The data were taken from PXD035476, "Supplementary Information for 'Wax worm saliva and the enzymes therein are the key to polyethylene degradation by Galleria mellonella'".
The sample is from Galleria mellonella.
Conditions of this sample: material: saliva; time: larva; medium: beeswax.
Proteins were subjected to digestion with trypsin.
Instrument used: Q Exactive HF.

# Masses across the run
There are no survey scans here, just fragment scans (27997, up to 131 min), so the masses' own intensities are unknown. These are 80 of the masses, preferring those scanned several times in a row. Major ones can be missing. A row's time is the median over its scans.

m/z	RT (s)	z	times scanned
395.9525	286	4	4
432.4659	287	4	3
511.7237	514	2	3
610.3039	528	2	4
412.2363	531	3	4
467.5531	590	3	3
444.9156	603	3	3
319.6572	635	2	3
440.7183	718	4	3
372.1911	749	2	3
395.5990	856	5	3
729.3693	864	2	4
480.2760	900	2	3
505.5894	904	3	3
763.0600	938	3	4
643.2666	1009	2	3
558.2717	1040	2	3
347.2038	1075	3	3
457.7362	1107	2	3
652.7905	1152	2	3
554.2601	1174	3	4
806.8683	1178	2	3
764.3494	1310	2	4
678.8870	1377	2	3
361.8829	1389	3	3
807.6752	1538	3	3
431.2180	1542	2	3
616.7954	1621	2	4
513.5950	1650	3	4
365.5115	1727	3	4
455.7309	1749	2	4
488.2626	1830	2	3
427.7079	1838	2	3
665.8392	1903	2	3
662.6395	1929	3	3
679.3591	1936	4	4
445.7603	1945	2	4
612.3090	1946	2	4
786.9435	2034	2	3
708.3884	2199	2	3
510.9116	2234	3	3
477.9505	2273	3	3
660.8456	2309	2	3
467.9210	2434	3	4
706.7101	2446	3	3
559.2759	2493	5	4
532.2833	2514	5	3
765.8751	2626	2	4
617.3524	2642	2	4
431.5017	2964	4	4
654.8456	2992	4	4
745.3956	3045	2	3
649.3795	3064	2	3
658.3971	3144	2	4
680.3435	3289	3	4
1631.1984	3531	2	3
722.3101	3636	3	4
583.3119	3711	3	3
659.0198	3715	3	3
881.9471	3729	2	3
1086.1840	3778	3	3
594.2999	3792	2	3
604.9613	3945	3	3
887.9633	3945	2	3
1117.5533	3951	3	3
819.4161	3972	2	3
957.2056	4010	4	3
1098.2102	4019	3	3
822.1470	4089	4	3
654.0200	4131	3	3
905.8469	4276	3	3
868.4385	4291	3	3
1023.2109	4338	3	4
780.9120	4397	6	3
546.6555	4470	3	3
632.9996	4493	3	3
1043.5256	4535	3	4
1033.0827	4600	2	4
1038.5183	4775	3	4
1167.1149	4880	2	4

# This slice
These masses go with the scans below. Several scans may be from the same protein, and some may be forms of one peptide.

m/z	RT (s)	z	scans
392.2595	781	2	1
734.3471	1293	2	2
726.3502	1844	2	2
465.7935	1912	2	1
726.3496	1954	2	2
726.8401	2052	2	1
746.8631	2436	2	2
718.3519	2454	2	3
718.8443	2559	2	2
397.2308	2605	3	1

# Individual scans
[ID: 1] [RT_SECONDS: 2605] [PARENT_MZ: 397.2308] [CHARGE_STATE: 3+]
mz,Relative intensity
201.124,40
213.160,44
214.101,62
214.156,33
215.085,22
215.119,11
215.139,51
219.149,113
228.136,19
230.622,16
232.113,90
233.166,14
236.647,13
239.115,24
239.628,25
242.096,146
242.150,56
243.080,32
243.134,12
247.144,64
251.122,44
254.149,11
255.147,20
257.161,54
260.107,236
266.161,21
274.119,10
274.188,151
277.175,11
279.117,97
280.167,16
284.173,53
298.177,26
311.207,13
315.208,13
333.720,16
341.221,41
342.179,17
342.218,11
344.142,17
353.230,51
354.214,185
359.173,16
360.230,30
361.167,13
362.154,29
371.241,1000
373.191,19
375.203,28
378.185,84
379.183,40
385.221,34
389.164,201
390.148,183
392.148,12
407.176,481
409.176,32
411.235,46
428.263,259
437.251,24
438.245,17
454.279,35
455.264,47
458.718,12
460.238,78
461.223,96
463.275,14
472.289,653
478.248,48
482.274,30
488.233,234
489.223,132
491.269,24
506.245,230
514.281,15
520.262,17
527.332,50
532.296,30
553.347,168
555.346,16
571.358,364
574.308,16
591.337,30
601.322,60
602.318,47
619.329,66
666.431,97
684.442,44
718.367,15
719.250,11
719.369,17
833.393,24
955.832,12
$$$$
Fragment ions:
mz,ion
274.188,y(2) +VR
371.241,y(3) +P
472.289,y(4) +T
236.647,y(4)^2
571.358,y(5) +V
684.442,y(6) +I
260.107,b(2) +QM
407.176,b(3) +F
506.245,b(4) +V
619.329,b(5) +I
257.161,y(2)-17
353.230,y(3)-18
354.214,y(3)-17
454.279,y(4)-18
455.264,y(4)-17
228.136,y(4)-17^2
553.347,y(5)-18
277.175,y(5)-18^2
666.431,y(6)-18
333.720,y(6)-18^2
242.096,b(2)-18
243.080,b(2)-17
389.164,b(3)-18
390.148,b(3)-17
488.233,b(4)-18
601.322,b(5)-18
232.113,a(2)
379.183,a(3)
478.248,a(4)
591.337,a(5)
201.124,internal VT
213.160,internal VI
219.149,internal FV-28
247.144,internal FV
251.122,internal MF-28
279.117,internal MF
280.167,internal VTP-18
298.177,internal VTP
360.230,internal FVI
378.185,internal MFV
491.269,internal MFVI
Call: QMFVIVTPVR (secure, 99%)

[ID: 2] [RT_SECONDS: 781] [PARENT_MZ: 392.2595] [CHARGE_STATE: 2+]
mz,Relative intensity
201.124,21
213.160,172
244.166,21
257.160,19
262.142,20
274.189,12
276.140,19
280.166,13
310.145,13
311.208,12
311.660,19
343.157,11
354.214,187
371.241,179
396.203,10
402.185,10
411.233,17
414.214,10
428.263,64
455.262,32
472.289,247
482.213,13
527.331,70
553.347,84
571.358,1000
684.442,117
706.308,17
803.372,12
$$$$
Compared with scan 1, the neutral mass is about 406.17 Da lighter. The peaks in common include that scan's y(2), y(3), y(4), y(5) and y(6). Shifted by that mass: scan 1's b(5) to 213.160 (b(2) here).
Fragment ions:
mz,ion
274.189,y(2) +VR
371.241,y(3) +P
472.289,y(4) +T
571.358,y(5) +V
684.442,y(6) +I
213.160,b(2) +VI
257.160,y(2)-17
354.214,y(3)-17
455.262,y(4)-17
553.347,y(5)-18
201.124,internal VT
Call: VIVTPVR (secure, 99%)

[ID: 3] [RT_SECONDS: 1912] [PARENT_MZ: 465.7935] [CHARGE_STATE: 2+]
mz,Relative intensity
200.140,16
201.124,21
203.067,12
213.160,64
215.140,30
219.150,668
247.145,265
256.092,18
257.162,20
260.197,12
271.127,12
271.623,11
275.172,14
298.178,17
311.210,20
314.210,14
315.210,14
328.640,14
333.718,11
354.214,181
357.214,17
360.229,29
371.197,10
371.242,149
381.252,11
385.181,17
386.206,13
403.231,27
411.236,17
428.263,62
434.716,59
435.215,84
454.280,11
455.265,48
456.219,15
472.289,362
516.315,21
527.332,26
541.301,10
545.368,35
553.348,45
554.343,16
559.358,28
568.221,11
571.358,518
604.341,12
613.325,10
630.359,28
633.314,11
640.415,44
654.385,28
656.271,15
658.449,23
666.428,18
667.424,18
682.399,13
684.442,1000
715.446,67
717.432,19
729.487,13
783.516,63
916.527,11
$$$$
Relative to scan 2, this peptide measures about 147.07 Da heavier. Recurring here: scan 2's y(3), y(4), y(5) and y(6). Shifted by that mass: that scan's b(2) to 360.229 (b(3) here).
Fragment ions:
mz,ion
371.242,y(3) +PVR
472.289,y(4) +T
571.358,y(5) +V
684.442,y(6) +I
783.516,y(7) +V
247.145,b(2) +FV
360.229,b(3) +I
257.162,y(2)-17
354.214,y(3)-17
454.280,y(4)-18
455.265,y(4)-17
553.348,y(5)-18
666.428,y(6)-18
333.718,y(6)-18^2
219.150,a(2)
201.124,internal VT
213.160,internal VI
298.178,internal VTP
314.210,internal IVT
Call: FVIVTPVR (secure, 99%)

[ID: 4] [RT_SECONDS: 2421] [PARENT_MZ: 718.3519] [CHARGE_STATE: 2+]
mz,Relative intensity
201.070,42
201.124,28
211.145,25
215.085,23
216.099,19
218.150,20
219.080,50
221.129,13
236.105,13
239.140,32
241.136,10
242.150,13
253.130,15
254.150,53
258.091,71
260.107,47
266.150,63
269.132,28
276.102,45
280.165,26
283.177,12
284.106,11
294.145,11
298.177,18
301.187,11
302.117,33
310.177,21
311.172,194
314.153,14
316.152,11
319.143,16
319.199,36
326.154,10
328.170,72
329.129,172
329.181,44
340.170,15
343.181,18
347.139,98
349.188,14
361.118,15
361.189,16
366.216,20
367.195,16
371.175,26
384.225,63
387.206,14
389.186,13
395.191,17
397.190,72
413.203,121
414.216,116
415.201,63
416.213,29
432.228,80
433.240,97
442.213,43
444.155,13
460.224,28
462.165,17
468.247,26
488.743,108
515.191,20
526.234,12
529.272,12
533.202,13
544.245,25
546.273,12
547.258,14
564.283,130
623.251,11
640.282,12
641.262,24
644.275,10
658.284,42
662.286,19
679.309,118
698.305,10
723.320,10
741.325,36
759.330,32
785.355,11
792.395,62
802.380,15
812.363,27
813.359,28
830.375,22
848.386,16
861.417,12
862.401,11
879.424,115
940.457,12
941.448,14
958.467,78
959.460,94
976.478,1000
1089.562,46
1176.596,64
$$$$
Fragment ions:
mz,ion
218.150,y(2) +AK
319.199,y(3) +T
433.240,y(4) +N
564.283,y(5) +M
679.309,y(6) +D
792.395,y(7) +I
879.424,y(8) +S
976.478,y(9) +P
488.743,y(9)^2
1089.562,y(10) +L
1176.596,y(11) +S
260.107,b(3) +AGM
347.139,b(4) +S
460.224,b(5) +L
201.124,y(2)-17
301.187,y(3)-18
416.213,y(4)-17
546.273,y(5)-18
547.258,y(5)-17
662.286,y(6)-17
861.417,y(8)-18
862.401,y(8)-17
958.467,y(9)-18
959.460,y(9)-17
329.129,b(4)-18
442.213,b(5)-18
319.143,a(4)
432.228,a(5)
201.070,internal MS-18
211.145,internal LP
216.099,internal NT
219.080,internal MS
258.091,internal GMS-18
276.102,internal GMS
280.165,internal SLP-18
298.177,internal SLP
316.152,internal SID
361.118,internal DMN
389.186,internal GMSL
413.203,internal PSID
462.165,internal DMNT
544.245,internal PSIDM
658.284,internal PSIDMN
Call: AGMSLPSIDMNTAK (secure, 99%)

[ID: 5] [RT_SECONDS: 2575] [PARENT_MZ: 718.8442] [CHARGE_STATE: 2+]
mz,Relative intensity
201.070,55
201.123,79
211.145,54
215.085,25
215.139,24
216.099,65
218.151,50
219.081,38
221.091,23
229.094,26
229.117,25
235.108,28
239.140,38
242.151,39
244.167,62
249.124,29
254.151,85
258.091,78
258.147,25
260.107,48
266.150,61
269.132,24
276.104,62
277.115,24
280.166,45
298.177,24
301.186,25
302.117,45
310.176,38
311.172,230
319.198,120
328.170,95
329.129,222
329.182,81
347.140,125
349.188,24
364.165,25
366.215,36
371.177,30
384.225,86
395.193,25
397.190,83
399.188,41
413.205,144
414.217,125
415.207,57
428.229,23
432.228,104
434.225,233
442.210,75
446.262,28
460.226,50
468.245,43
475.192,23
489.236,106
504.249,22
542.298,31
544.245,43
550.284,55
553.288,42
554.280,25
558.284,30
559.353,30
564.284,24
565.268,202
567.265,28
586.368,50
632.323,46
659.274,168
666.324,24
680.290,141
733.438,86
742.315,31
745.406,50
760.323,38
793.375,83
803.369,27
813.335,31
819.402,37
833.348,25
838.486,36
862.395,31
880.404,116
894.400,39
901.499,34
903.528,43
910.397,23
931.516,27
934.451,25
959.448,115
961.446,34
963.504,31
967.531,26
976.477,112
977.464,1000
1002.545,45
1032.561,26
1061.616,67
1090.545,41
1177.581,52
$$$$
Against scan 4, the neutral mass is about 0.98 Da heavier. Shared peaks include scan 4's b(3), b(4), b(5), y(2) and y(3). Moved by the same mass: that scan's y(4) to 434.225, y(5) to 565.268, y(6) to 680.290, y(7) to 793.375, y(8) to 880.404.
Fragment ions:
mz,ion
218.151,y(2) +AK
319.198,y(3) +T
434.225,y(4) +N[Deamidated]
565.268,y(5) +M
680.290,y(6) +D
793.375,y(7) +I
397.190,y(7)^2
880.404,y(8) +S
977.464,y(9) +P
489.236,y(9)^2
1090.545,y(10) +L
1177.581,y(11) +S
260.107,b(3) +AGM
347.140,b(4) +S
460.226,b(5) +L
201.123,y(2)-17
301.186,y(3)-18
862.395,y(8)-18
959.448,y(9)-18
329.129,b(4)-18
442.210,b(5)-18
432.228,a(5)
201.070,internal MS-18
211.145,internal LP
219.081,internal MS
229.117,internal ID
258.091,internal GMS-18
276.104,internal GMS
280.166,internal SLP-18
298.177,internal SLP
413.205,internal PSID
544.245,internal PSIDM
659.274,internal PSIDMN[Deamidated]
Call: AGMSLPSIDMN[Deamidated]TAK (secure, 99%)

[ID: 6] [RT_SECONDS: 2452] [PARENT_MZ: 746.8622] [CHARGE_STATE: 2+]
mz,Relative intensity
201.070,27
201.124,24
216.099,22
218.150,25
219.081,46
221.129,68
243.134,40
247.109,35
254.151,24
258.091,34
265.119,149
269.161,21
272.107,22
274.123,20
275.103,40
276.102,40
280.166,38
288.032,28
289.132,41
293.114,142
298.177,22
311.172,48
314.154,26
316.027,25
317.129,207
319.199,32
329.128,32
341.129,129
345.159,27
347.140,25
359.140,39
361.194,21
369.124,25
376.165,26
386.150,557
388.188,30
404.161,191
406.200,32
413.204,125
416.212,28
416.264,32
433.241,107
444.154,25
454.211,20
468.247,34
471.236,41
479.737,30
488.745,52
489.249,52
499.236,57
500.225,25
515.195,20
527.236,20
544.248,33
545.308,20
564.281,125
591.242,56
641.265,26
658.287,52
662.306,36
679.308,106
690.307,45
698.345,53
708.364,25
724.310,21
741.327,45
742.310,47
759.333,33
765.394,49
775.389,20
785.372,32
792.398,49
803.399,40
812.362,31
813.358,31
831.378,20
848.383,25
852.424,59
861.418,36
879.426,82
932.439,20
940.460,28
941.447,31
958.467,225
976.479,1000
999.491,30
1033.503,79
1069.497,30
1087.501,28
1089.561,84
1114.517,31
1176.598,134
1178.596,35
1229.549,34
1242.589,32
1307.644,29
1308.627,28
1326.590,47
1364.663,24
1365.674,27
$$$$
Compared with scan 4, the neutral mass is about 57.02 Da heavier. The peaks in common include that scan's y(5), y(6), y(7), y(8), y(9), y(9)^2, y(10) and y(11). Moved by the same mass: scan 4's b(3) to 317.129, b(4) to 404.161.
Fragment ions:
mz,ion
218.150,y(2) +AK
319.199,y(3) +T
433.241,y(4) +N
564.281,y(5) +M
679.308,y(6) +D
792.398,y(7) +I
879.426,y(8) +S
976.479,y(9) +P
488.745,y(9)^2
1089.561,y(10) +L
1176.598,y(11) +S
1307.644,y(12) +M
1364.663,y(13) +G
317.129,b(3) +[Carbamidomethyl]-AGM
404.161,b(4) +S
201.124,y(2)-17
416.212,y(4)-17
388.188,y(7)-17^2
861.418,y(8)-18
958.467,y(9)-18
479.737,y(9)-18^2
386.150,b(4)-18
499.236,b(5)-18
289.132,a(3)
376.165,a(4)
201.070,internal MS-18
216.099,internal NT
219.081,internal MS
258.091,internal GMS-18
276.102,internal GMS
280.166,internal SLP-18
298.177,internal SLP
329.128,internal MNT-18
347.140,internal MNT
413.204,internal PSID
544.248,internal PSIDM
658.287,internal PSIDMN
489.249,y(9)^2 isotope
1365.674,y(13) isotope
Call: [Carbamidomethyl]-AGMSLPSIDMNTAK (probable, 85%)

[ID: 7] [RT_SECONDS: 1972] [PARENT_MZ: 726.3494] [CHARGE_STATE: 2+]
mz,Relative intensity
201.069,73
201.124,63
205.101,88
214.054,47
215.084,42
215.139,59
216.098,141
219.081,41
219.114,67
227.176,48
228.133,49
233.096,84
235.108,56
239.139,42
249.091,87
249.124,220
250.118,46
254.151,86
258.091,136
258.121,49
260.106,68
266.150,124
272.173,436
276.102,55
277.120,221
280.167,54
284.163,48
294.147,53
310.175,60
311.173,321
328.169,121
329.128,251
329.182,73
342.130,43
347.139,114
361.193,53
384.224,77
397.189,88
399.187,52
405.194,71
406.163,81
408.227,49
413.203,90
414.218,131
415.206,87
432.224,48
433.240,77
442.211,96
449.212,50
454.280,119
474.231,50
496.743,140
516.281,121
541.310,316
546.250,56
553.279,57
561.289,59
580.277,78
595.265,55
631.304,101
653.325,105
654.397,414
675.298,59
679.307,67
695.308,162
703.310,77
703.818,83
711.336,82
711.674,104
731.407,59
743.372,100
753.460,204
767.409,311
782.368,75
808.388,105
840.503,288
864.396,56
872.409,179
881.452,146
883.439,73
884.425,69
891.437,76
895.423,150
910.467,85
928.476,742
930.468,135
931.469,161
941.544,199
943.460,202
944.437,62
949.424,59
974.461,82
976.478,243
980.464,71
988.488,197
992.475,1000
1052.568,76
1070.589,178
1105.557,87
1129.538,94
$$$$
Relative to scan 4, this peptide measures about 15.99 Da heavier. The peaks in common include that scan's b(3), b(4) and y(4). Shifted by that mass: scan 4's y(5) to 580.277, y(6) to 695.308, y(7) to 808.388, y(8) to 895.423, y(9) to 992.475.
Fragment ions:
mz,ion
433.240,y(4)
580.277,y(5) +M[Oxidation]
695.308,y(6) +D
808.388,y(7) +I
895.423,y(8) +S
992.475,y(9) +P
496.743,y(9)^2
1105.557,y(10) +L
553.279,y(10)^2
260.106,b(3) +AGM
347.139,b(4) +S
872.409,b(9)
201.124,y(2)-17
516.281,y(5)-64
631.304,y(6)-64
928.476,y(9)-64
974.461,y(9)-18
653.325,y(12)-18^2
329.128,b(4)-18
442.211,b(5)-18
258.091,internal GMS-18
276.102,internal GMS
413.203,internal PSID
Call: AGMSLPSIDM[Oxidation]NTAK (secure, 99%)

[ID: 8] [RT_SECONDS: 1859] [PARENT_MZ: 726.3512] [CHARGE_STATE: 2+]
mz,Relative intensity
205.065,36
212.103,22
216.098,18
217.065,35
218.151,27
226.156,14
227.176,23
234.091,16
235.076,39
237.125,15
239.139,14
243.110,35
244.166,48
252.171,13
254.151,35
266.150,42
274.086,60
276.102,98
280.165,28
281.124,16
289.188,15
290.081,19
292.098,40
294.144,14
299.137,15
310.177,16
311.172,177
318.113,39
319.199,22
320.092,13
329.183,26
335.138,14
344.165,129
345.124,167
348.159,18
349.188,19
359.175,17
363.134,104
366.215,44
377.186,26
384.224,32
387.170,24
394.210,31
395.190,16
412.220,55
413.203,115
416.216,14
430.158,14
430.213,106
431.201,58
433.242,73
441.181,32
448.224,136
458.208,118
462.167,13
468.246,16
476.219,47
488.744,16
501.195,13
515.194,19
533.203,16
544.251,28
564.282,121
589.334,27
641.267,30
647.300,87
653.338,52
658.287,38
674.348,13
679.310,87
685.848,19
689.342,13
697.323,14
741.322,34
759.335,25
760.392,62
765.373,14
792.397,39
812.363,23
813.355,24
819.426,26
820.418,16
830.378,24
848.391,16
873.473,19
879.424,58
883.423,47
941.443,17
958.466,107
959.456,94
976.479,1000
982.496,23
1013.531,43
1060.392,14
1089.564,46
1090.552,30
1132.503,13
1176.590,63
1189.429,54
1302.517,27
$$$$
Compared with scan 4, this peptide measures about 16.00 Da heavier. Shared peaks include scan 4's y(5), y(6), y(7), y(8), y(9), y(9)^2, y(10) and y(11). Moved by the same mass: scan 4's b(3) to 276.102, b(4) to 363.134, b(5) to 476.219.
Fragment ions:
mz,ion
218.151,y(2) +AK
319.199,y(3) +T
433.242,y(4) +N
564.282,y(5) +M
679.310,y(6) +D
792.397,y(7) +I
879.424,y(8) +S
976.479,y(9) +P
488.744,y(9)^2
1089.564,y(10) +L
1176.590,y(11) +S
276.102,b(3) +AGM[Oxidation]
363.134,b(4) +S
476.219,b(5) +L
416.216,y(4)-17
958.466,y(9)-18
959.456,y(9)-17
212.103,b(3)-64
299.137,b(4)-64
345.124,b(4)-18
412.220,b(5)-64
458.208,b(5)-18
335.138,a(4)
448.224,a(5)
205.065,internal GM[Oxidation]
216.098,internal NT
217.065,internal M[Oxidation]S-18
235.076,internal M[Oxidation]S
274.086,internal GM[Oxidation]S-18
292.098,internal GM[Oxidation]S
348.159,internal M[Oxidation]SL
413.203,internal PSID
462.167,internal DMNT
658.287,internal PSIDMN
Call: AGM[Oxidation]SLPSIDMNTAK (secure, 99%)
Apparently also in the isolation window: ANYC[Carbamidomethyl]NHNADELIIGGEDAAK (3+), giving y(3) 289.188, y(7) 647.300, y(9) 873.473, b(9) 1060.392, b(10) 1189.429, b(11) 1302.517

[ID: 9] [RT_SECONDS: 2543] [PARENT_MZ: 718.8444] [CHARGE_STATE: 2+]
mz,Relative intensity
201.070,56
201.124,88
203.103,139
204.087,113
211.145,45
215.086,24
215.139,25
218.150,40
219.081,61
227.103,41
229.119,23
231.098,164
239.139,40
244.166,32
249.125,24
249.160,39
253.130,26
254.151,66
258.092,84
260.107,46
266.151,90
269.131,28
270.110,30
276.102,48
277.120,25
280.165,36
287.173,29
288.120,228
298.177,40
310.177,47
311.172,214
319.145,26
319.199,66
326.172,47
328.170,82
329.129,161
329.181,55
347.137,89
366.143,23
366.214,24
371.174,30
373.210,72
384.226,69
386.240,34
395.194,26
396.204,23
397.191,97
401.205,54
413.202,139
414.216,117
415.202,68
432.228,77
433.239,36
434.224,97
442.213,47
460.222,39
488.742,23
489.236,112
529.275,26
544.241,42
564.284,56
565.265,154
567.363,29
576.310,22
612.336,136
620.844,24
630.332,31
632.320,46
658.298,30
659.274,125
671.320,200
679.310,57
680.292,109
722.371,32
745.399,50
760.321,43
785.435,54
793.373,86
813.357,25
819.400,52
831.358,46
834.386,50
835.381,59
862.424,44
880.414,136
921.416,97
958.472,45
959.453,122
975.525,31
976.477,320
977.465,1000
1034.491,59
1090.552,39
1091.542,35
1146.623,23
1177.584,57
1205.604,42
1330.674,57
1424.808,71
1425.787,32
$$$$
Same precursor as scan 5. The peaks in common include that scan's y(6), y(7), y(7)^2, y(8), y(9), y(9)^2, y(10) and y(11).
Fragment ions:
mz,ion
218.150,y(2) +AK
319.199,y(3) +T
434.224,y(4) +N[Deamidated]
565.265,y(5) +M
680.292,y(6) +D
793.373,y(7) +I
397.191,y(7)^2
880.414,y(8) +S
977.465,y(9) +P
489.236,y(9)^2
1090.552,y(10) +L
1177.584,y(11) +S
260.107,b(3) +AGM
347.137,b(4) +S
460.222,b(5) +L
201.124,y(2)-17
959.453,y(9)-18
329.129,b(4)-18
442.213,b(5)-18
319.145,a(4)
432.228,a(5)
258.092,internal GMS-18
270.110,internal N[Deamidated]TA-18
276.102,internal GMS
280.165,internal SLP-18
288.120,internal N[Deamidated]TA
298.177,internal SLP
413.202,internal PSID
659.274,internal PSIDMN[Deamidated]
Call: AGMSLPSIDMN[Deamidated]TAK (secure, 98%)

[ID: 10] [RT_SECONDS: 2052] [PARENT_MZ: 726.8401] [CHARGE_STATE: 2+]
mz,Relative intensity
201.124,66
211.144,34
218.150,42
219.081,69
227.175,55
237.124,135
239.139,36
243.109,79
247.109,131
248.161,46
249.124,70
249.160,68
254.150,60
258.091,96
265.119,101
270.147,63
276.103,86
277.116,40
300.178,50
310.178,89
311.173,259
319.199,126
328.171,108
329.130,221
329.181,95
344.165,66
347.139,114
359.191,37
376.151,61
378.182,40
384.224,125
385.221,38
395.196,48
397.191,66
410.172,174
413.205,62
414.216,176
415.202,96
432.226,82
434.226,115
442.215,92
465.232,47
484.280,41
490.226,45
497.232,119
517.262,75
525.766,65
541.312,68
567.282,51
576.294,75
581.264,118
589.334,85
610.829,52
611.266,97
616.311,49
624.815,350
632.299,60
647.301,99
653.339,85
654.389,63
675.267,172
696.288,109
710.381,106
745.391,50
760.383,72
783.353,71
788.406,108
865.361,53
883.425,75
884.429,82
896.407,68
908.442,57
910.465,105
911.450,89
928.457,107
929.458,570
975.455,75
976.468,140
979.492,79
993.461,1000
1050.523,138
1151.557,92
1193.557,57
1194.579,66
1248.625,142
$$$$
Compared with scan 8, this peptide measures about 0.98 Da heavier. Recurring here: that scan's y(2) and y(3). Shifted by that mass: that scan's y(4) to 434.226.
Fragment ions:
mz,ion
218.150,y(2) +AK
319.199,y(3) +T
434.226,y(4) +N[Deamidated]
581.264,y(5) +M[Oxidation]
696.288,y(6) +D
896.407,y(8) +SI
993.461,y(9) +P
497.232,y(9)^2
347.139,b(4)
201.124,y(2)-17
517.262,y(5)-64
929.458,y(9)-64
975.455,y(9)-18
465.232,y(9)-64^2
329.130,b(4)-18
442.215,b(5)-18
258.091,internal GMS-18
276.103,internal GMS
413.205,internal PSID
675.267,internal PSIDM[Oxidation]N[Deamidated]
Call: AGMSLPSIDM[Oxidation]N[Deamidated]TAK (secure, 99%)

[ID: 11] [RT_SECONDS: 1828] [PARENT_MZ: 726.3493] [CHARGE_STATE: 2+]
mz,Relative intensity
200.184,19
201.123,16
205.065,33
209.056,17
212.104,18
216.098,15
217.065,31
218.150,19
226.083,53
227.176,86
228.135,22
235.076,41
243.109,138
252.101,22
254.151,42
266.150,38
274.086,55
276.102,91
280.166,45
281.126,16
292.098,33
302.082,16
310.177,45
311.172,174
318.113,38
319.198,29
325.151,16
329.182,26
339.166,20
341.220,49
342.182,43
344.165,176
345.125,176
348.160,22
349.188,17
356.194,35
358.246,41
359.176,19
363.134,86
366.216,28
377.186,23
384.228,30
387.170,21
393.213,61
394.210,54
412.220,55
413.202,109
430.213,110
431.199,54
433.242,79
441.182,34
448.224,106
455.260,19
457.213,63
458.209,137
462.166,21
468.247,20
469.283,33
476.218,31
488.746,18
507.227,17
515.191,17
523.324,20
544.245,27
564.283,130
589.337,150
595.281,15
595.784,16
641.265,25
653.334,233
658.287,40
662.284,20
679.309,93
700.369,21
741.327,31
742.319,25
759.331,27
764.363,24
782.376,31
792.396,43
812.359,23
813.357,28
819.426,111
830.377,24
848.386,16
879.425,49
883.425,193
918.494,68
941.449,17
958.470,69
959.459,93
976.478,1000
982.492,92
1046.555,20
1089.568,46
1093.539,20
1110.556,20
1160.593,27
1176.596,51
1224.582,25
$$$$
Same precursor as scan 8. Shared peaks include that scan's y(5), y(6), y(7), y(8), y(9), y(9)^2, y(10) and y(11).
Fragment ions:
mz,ion
218.150,y(2) +AK
319.198,y(3) +T
433.242,y(4) +N
564.283,y(5) +M
679.309,y(6) +D
792.396,y(7) +I
879.425,y(8) +S
976.478,y(9) +P
488.746,y(9)^2
1089.568,y(10) +L
1176.596,y(11) +S
276.102,b(3) +AGM[Oxidation]
363.134,b(4) +S
476.218,b(5) +L
201.123,y(2)-17
662.284,y(6)-17
958.470,y(9)-18
959.459,y(9)-17
212.104,b(3)-64
345.125,b(4)-18
412.220,b(5)-64
458.209,b(5)-18
448.224,a(5)
274.086,internal GM[Oxidation]S-18
292.098,internal GM[Oxidation]S
348.160,internal M[Oxidation]SL
413.202,internal PSID
462.166,internal DMNT
544.245,internal PSIDM
658.287,internal PSIDMN
Call: AGM[Oxidation]SLPSIDMNTAK (secure, 99%)

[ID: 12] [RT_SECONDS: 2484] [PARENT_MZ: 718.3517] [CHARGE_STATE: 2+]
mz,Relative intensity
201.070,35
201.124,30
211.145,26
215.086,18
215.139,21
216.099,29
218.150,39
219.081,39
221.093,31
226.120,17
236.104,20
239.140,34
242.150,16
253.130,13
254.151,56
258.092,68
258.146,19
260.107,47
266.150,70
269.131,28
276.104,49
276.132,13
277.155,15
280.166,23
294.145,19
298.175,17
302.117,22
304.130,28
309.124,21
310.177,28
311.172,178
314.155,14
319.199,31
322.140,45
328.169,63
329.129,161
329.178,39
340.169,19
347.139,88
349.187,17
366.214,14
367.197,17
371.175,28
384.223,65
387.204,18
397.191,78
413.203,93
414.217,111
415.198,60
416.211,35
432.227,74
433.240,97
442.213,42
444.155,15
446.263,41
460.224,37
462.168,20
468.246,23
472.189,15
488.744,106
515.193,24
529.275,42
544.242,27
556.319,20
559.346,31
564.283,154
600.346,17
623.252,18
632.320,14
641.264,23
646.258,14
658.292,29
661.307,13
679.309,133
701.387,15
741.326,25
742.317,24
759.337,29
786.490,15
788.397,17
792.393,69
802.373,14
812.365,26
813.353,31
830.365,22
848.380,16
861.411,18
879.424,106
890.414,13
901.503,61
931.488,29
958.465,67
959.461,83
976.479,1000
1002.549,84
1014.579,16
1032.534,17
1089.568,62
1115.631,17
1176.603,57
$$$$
The same precursor as scan 4. Shared peaks include that scan's y(5), y(6), y(7), y(8), y(9), y(9)^2, y(10) and y(11).
Fragment ions:
mz,ion
218.150,y(2) +AK
319.199,y(3) +T
433.240,y(4) +N
564.283,y(5) +M
679.309,y(6) +D
792.393,y(7) +I
879.424,y(8) +S
976.479,y(9) +P
488.744,y(9)^2
1089.568,y(10) +L
1176.603,y(11) +S
260.107,b(3) +AGM
347.139,b(4) +S
460.224,b(5) +L
201.124,y(2)-17
416.211,y(4)-17
861.411,y(8)-18
958.465,y(9)-18
959.461,y(9)-17
329.129,b(4)-18
442.213,b(5)-18
432.227,a(5)
201.070,internal MS-18
211.145,internal LP
216.099,internal NT
219.081,internal MS
258.092,internal GMS-18
276.104,internal GMS
280.166,internal SLP-18
298.175,internal SLP
413.203,internal PSID
462.168,internal DMNT
544.242,internal PSIDM
658.292,internal PSIDMN
Call: AGMSLPSIDMNTAK (secure, 99%)

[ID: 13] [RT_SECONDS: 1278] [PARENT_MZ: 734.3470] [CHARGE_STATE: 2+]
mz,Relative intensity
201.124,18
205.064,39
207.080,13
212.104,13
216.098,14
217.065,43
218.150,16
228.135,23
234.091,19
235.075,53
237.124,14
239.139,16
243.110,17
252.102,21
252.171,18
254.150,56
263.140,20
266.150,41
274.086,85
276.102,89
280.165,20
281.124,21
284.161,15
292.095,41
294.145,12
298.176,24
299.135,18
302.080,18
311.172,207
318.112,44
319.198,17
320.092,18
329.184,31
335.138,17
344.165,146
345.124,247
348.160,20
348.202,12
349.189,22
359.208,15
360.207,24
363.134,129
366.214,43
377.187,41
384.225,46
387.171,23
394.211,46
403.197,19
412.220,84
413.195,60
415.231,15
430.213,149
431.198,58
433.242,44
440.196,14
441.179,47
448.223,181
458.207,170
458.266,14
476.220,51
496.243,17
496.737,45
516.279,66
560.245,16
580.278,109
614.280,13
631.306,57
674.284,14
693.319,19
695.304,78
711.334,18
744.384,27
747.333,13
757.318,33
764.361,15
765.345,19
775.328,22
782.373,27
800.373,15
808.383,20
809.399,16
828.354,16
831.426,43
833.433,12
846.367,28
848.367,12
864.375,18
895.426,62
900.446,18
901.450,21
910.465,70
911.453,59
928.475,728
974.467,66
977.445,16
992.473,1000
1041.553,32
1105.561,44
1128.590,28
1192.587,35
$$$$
Compared with scan 8, the neutral mass is about 15.99 Da heavier. The peaks in common include scan 8's b(3), b(4), b(5), y(2), y(3) and y(4). Moved by the same mass: that scan's y(5) to 580.278, y(6) to 695.304, y(7) to 808.383, y(8) to 895.426, y(9) to 992.473.
Fragment ions:
mz,ion
218.150,y(2) +AK
319.198,y(3) +T
433.242,y(4) +N
580.278,y(5) +M[Oxidation]
695.304,y(6) +D
808.383,y(7) +I
895.426,y(8) +S
992.473,y(9) +P
496.737,y(9)^2
1105.561,y(10) +L
1192.587,y(11) +S
276.102,b(3) +AGM[Oxidation]
363.134,b(4) +S
476.220,b(5) +L
201.124,y(2)-17
415.231,y(4)-18
516.279,y(5)-64
631.306,y(6)-64
831.426,y(8)-64
928.475,y(9)-64
974.467,y(9)-18
1041.553,y(10)-64
1128.590,y(11)-64
212.104,b(3)-64
299.135,b(4)-64
345.124,b(4)-18
412.220,b(5)-64
458.207,b(5)-18
335.138,a(4)
448.223,a(5)
274.086,internal GM[Oxidation]S-18
280.165,internal SLP-18
292.095,internal GM[Oxidation]S
298.176,internal SLP
348.160,internal M[Oxidation]SL
674.284,internal PSIDM[Oxidation]N
Call: AGM[Oxidation]SLPSIDM[Oxidation]NTAK (secure, 99%)

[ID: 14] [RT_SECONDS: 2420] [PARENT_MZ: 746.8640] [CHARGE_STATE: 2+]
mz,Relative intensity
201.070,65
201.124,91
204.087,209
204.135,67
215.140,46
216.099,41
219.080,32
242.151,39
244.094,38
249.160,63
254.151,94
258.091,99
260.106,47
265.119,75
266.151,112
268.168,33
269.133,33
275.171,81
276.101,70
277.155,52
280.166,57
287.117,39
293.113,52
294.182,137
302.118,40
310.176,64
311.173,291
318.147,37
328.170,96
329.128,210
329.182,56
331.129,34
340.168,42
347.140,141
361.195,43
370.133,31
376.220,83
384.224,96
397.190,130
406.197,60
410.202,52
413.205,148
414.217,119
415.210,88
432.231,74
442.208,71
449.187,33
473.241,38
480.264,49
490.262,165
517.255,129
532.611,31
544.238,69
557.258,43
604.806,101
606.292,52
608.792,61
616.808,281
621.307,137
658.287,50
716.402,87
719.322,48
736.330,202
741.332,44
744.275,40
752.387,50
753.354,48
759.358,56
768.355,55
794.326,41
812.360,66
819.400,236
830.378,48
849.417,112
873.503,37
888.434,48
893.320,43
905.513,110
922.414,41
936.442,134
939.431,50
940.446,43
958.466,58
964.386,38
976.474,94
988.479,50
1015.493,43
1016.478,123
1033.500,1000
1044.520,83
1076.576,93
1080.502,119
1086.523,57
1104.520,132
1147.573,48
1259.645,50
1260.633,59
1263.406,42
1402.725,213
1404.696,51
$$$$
Fragment ions: -
Call: no reliable match

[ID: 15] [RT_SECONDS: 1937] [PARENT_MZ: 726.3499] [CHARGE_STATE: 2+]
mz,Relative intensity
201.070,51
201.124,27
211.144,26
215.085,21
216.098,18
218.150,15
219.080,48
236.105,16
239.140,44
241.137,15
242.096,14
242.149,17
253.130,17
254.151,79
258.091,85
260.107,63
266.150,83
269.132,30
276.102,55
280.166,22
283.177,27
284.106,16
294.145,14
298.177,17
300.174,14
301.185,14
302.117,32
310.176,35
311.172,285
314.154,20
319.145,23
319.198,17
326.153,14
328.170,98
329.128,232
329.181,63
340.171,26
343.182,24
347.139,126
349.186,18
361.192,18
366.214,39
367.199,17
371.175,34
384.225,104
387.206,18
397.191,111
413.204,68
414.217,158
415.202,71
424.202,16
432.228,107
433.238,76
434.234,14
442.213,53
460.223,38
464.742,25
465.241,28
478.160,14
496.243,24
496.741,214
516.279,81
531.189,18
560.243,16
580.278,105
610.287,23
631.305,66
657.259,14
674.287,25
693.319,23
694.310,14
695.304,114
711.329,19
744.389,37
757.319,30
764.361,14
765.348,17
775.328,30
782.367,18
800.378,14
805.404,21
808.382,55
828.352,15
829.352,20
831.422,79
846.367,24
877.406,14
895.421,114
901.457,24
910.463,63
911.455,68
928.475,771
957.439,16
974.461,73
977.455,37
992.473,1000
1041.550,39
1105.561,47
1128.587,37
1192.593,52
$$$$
The same precursor as scan 7. Shared peaks include scan 7's y(4), y(5), y(6), y(7), y(8), y(9), y(9)^2 and y(10).
Fragment ions:
mz,ion
218.150,y(2) +AK
319.198,y(3) +T
433.238,y(4) +N
580.278,y(5) +M[Oxidation]
695.304,y(6) +D
808.382,y(7) +I
895.421,y(8) +S
992.473,y(9) +P
496.741,y(9)^2
1105.561,y(10) +L
1192.593,y(11) +S
260.107,b(3) +AGM
347.139,b(4) +S
460.223,b(5) +L
201.124,y(2)-17
301.185,y(3)-18
516.279,y(5)-64
631.305,y(6)-64
744.389,y(7)-64
831.422,y(8)-64
877.406,y(8)-18
928.475,y(9)-64
974.461,y(9)-18
464.742,y(9)-64^2
1128.587,y(11)-64
242.096,b(3)-18
329.128,b(4)-18
442.213,b(5)-18
319.145,a(4)
432.228,a(5)
258.091,internal GMS-18
276.102,internal GMS
280.166,internal SLP-18
298.177,internal SLP
413.204,internal PSID
478.160,internal DM[Oxidation]NT
560.243,internal PSIDM[Oxidation]
674.287,internal PSIDM[Oxidation]N
465.241,y(9)-64^2 isotope
Call: AGMSLPSIDM[Oxidation]NTAK (secure, 99%)

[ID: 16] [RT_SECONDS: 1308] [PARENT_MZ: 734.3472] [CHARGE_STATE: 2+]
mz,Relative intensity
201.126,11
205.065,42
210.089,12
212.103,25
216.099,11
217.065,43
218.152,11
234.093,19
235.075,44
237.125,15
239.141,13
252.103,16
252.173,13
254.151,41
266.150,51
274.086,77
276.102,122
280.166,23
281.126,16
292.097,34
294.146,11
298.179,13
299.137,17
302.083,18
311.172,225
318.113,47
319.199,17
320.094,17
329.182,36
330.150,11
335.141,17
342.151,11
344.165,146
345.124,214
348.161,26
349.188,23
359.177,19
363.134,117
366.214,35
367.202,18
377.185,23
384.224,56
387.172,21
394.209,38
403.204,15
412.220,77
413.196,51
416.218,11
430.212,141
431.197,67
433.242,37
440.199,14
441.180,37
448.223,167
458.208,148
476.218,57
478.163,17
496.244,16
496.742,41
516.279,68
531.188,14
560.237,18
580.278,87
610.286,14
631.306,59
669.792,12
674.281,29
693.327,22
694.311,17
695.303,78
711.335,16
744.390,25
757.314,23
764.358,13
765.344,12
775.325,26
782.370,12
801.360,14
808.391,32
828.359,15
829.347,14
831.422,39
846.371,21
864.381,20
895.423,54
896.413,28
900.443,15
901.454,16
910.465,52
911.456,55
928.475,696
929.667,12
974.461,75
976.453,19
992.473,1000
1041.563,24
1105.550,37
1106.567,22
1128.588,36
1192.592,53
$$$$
The same precursor as scan 13. The peaks in common include that scan's y(5), y(6), y(7), y(8), y(9), y(9)^2, y(10) and y(11).
Fragment ions:
mz,ion
218.152,y(2) +AK
319.199,y(3) +T
433.242,y(4) +N
580.278,y(5) +M[Oxidation]
695.303,y(6) +D
808.391,y(7) +I
895.423,y(8) +S
992.473,y(9) +P
496.742,y(9)^2
1105.550,y(10) +L
1192.592,y(11) +S
276.102,b(3) +AGM[Oxidation]
363.134,b(4) +S
476.218,b(5) +L
201.126,y(2)-17
416.218,y(4)-17
516.279,y(5)-64
631.306,y(6)-64
744.390,y(7)-64
831.422,y(8)-64
928.475,y(9)-64
974.461,y(9)-18
1041.563,y(10)-64
1128.588,y(11)-64
212.103,b(3)-64
299.137,b(4)-64
345.124,b(4)-18
412.220,b(5)-64
458.208,b(5)-18
335.141,a(4)
448.223,a(5)
274.086,internal GM[Oxidation]S-18
280.166,internal SLP-18
292.097,internal GM[Oxidation]S
298.179,internal SLP
330.150,internal M[Oxidation]SL-18
348.161,internal M[Oxidation]SL
478.163,internal DM[Oxidation]NT
560.237,internal PSIDM[Oxidation]
674.281,internal PSIDM[Oxidation]N
Call: AGM[Oxidation]SLPSIDM[Oxidation]NTAK (secure, 99%)

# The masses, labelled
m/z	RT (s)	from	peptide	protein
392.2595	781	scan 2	VIVTPVR	Basic juvenile hormone-suppressible protein 1 (A0A6J1WF64)
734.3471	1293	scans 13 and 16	AGM[Oxidation]SLPSIDM[Oxidation]NTAK	Basic juvenile hormone-suppressible protein 1 (A0A6J1WF64)
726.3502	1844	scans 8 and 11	AGM[Oxidation]SLPSIDMNTAK	Basic juvenile hormone-suppressible protein 1 (A0A6J1WF64)
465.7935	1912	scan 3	FVIVTPVR	Basic juvenile hormone-suppressible protein 1 (A0A6J1WF64)
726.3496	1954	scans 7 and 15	AGMSLPSIDM[Oxidation]NTAK	Basic juvenile hormone-suppressible protein 1 (A0A6J1WF64)
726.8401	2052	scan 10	AGMSLPSIDM[Oxidation]N[Deamidated]TAK	Basic juvenile hormone-suppressible protein 1 (A0A6J1WF64)
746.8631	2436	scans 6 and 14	[Carbamidomethyl]-AGMSLPSIDMNTAK	Basic juvenile hormone-suppressible protein 1 (A0A6J1WF64)
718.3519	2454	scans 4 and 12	AGMSLPSIDMNTAK	Basic juvenile hormone-suppressible protein 1 (A0A6J1WF64)
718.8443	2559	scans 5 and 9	AGMSLPSIDMN[Deamidated]TAK	Basic juvenile hormone-suppressible protein 1 (A0A6J1WF64)
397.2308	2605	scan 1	QMFVIVTPVR	Basic juvenile hormone-suppressible protein 1 (A0A6J1WF64)

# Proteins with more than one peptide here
- Scans 1, 2, 3, 4, 5, 6, 7, 8, 9, 10, 11, 12, 13, 15 and 16: 4 peptides of Basic juvenile hormone-suppressible protein 1 (LOC113509921, A0A6J1WF64). These scans cover residues 635-658 of its 752 residues.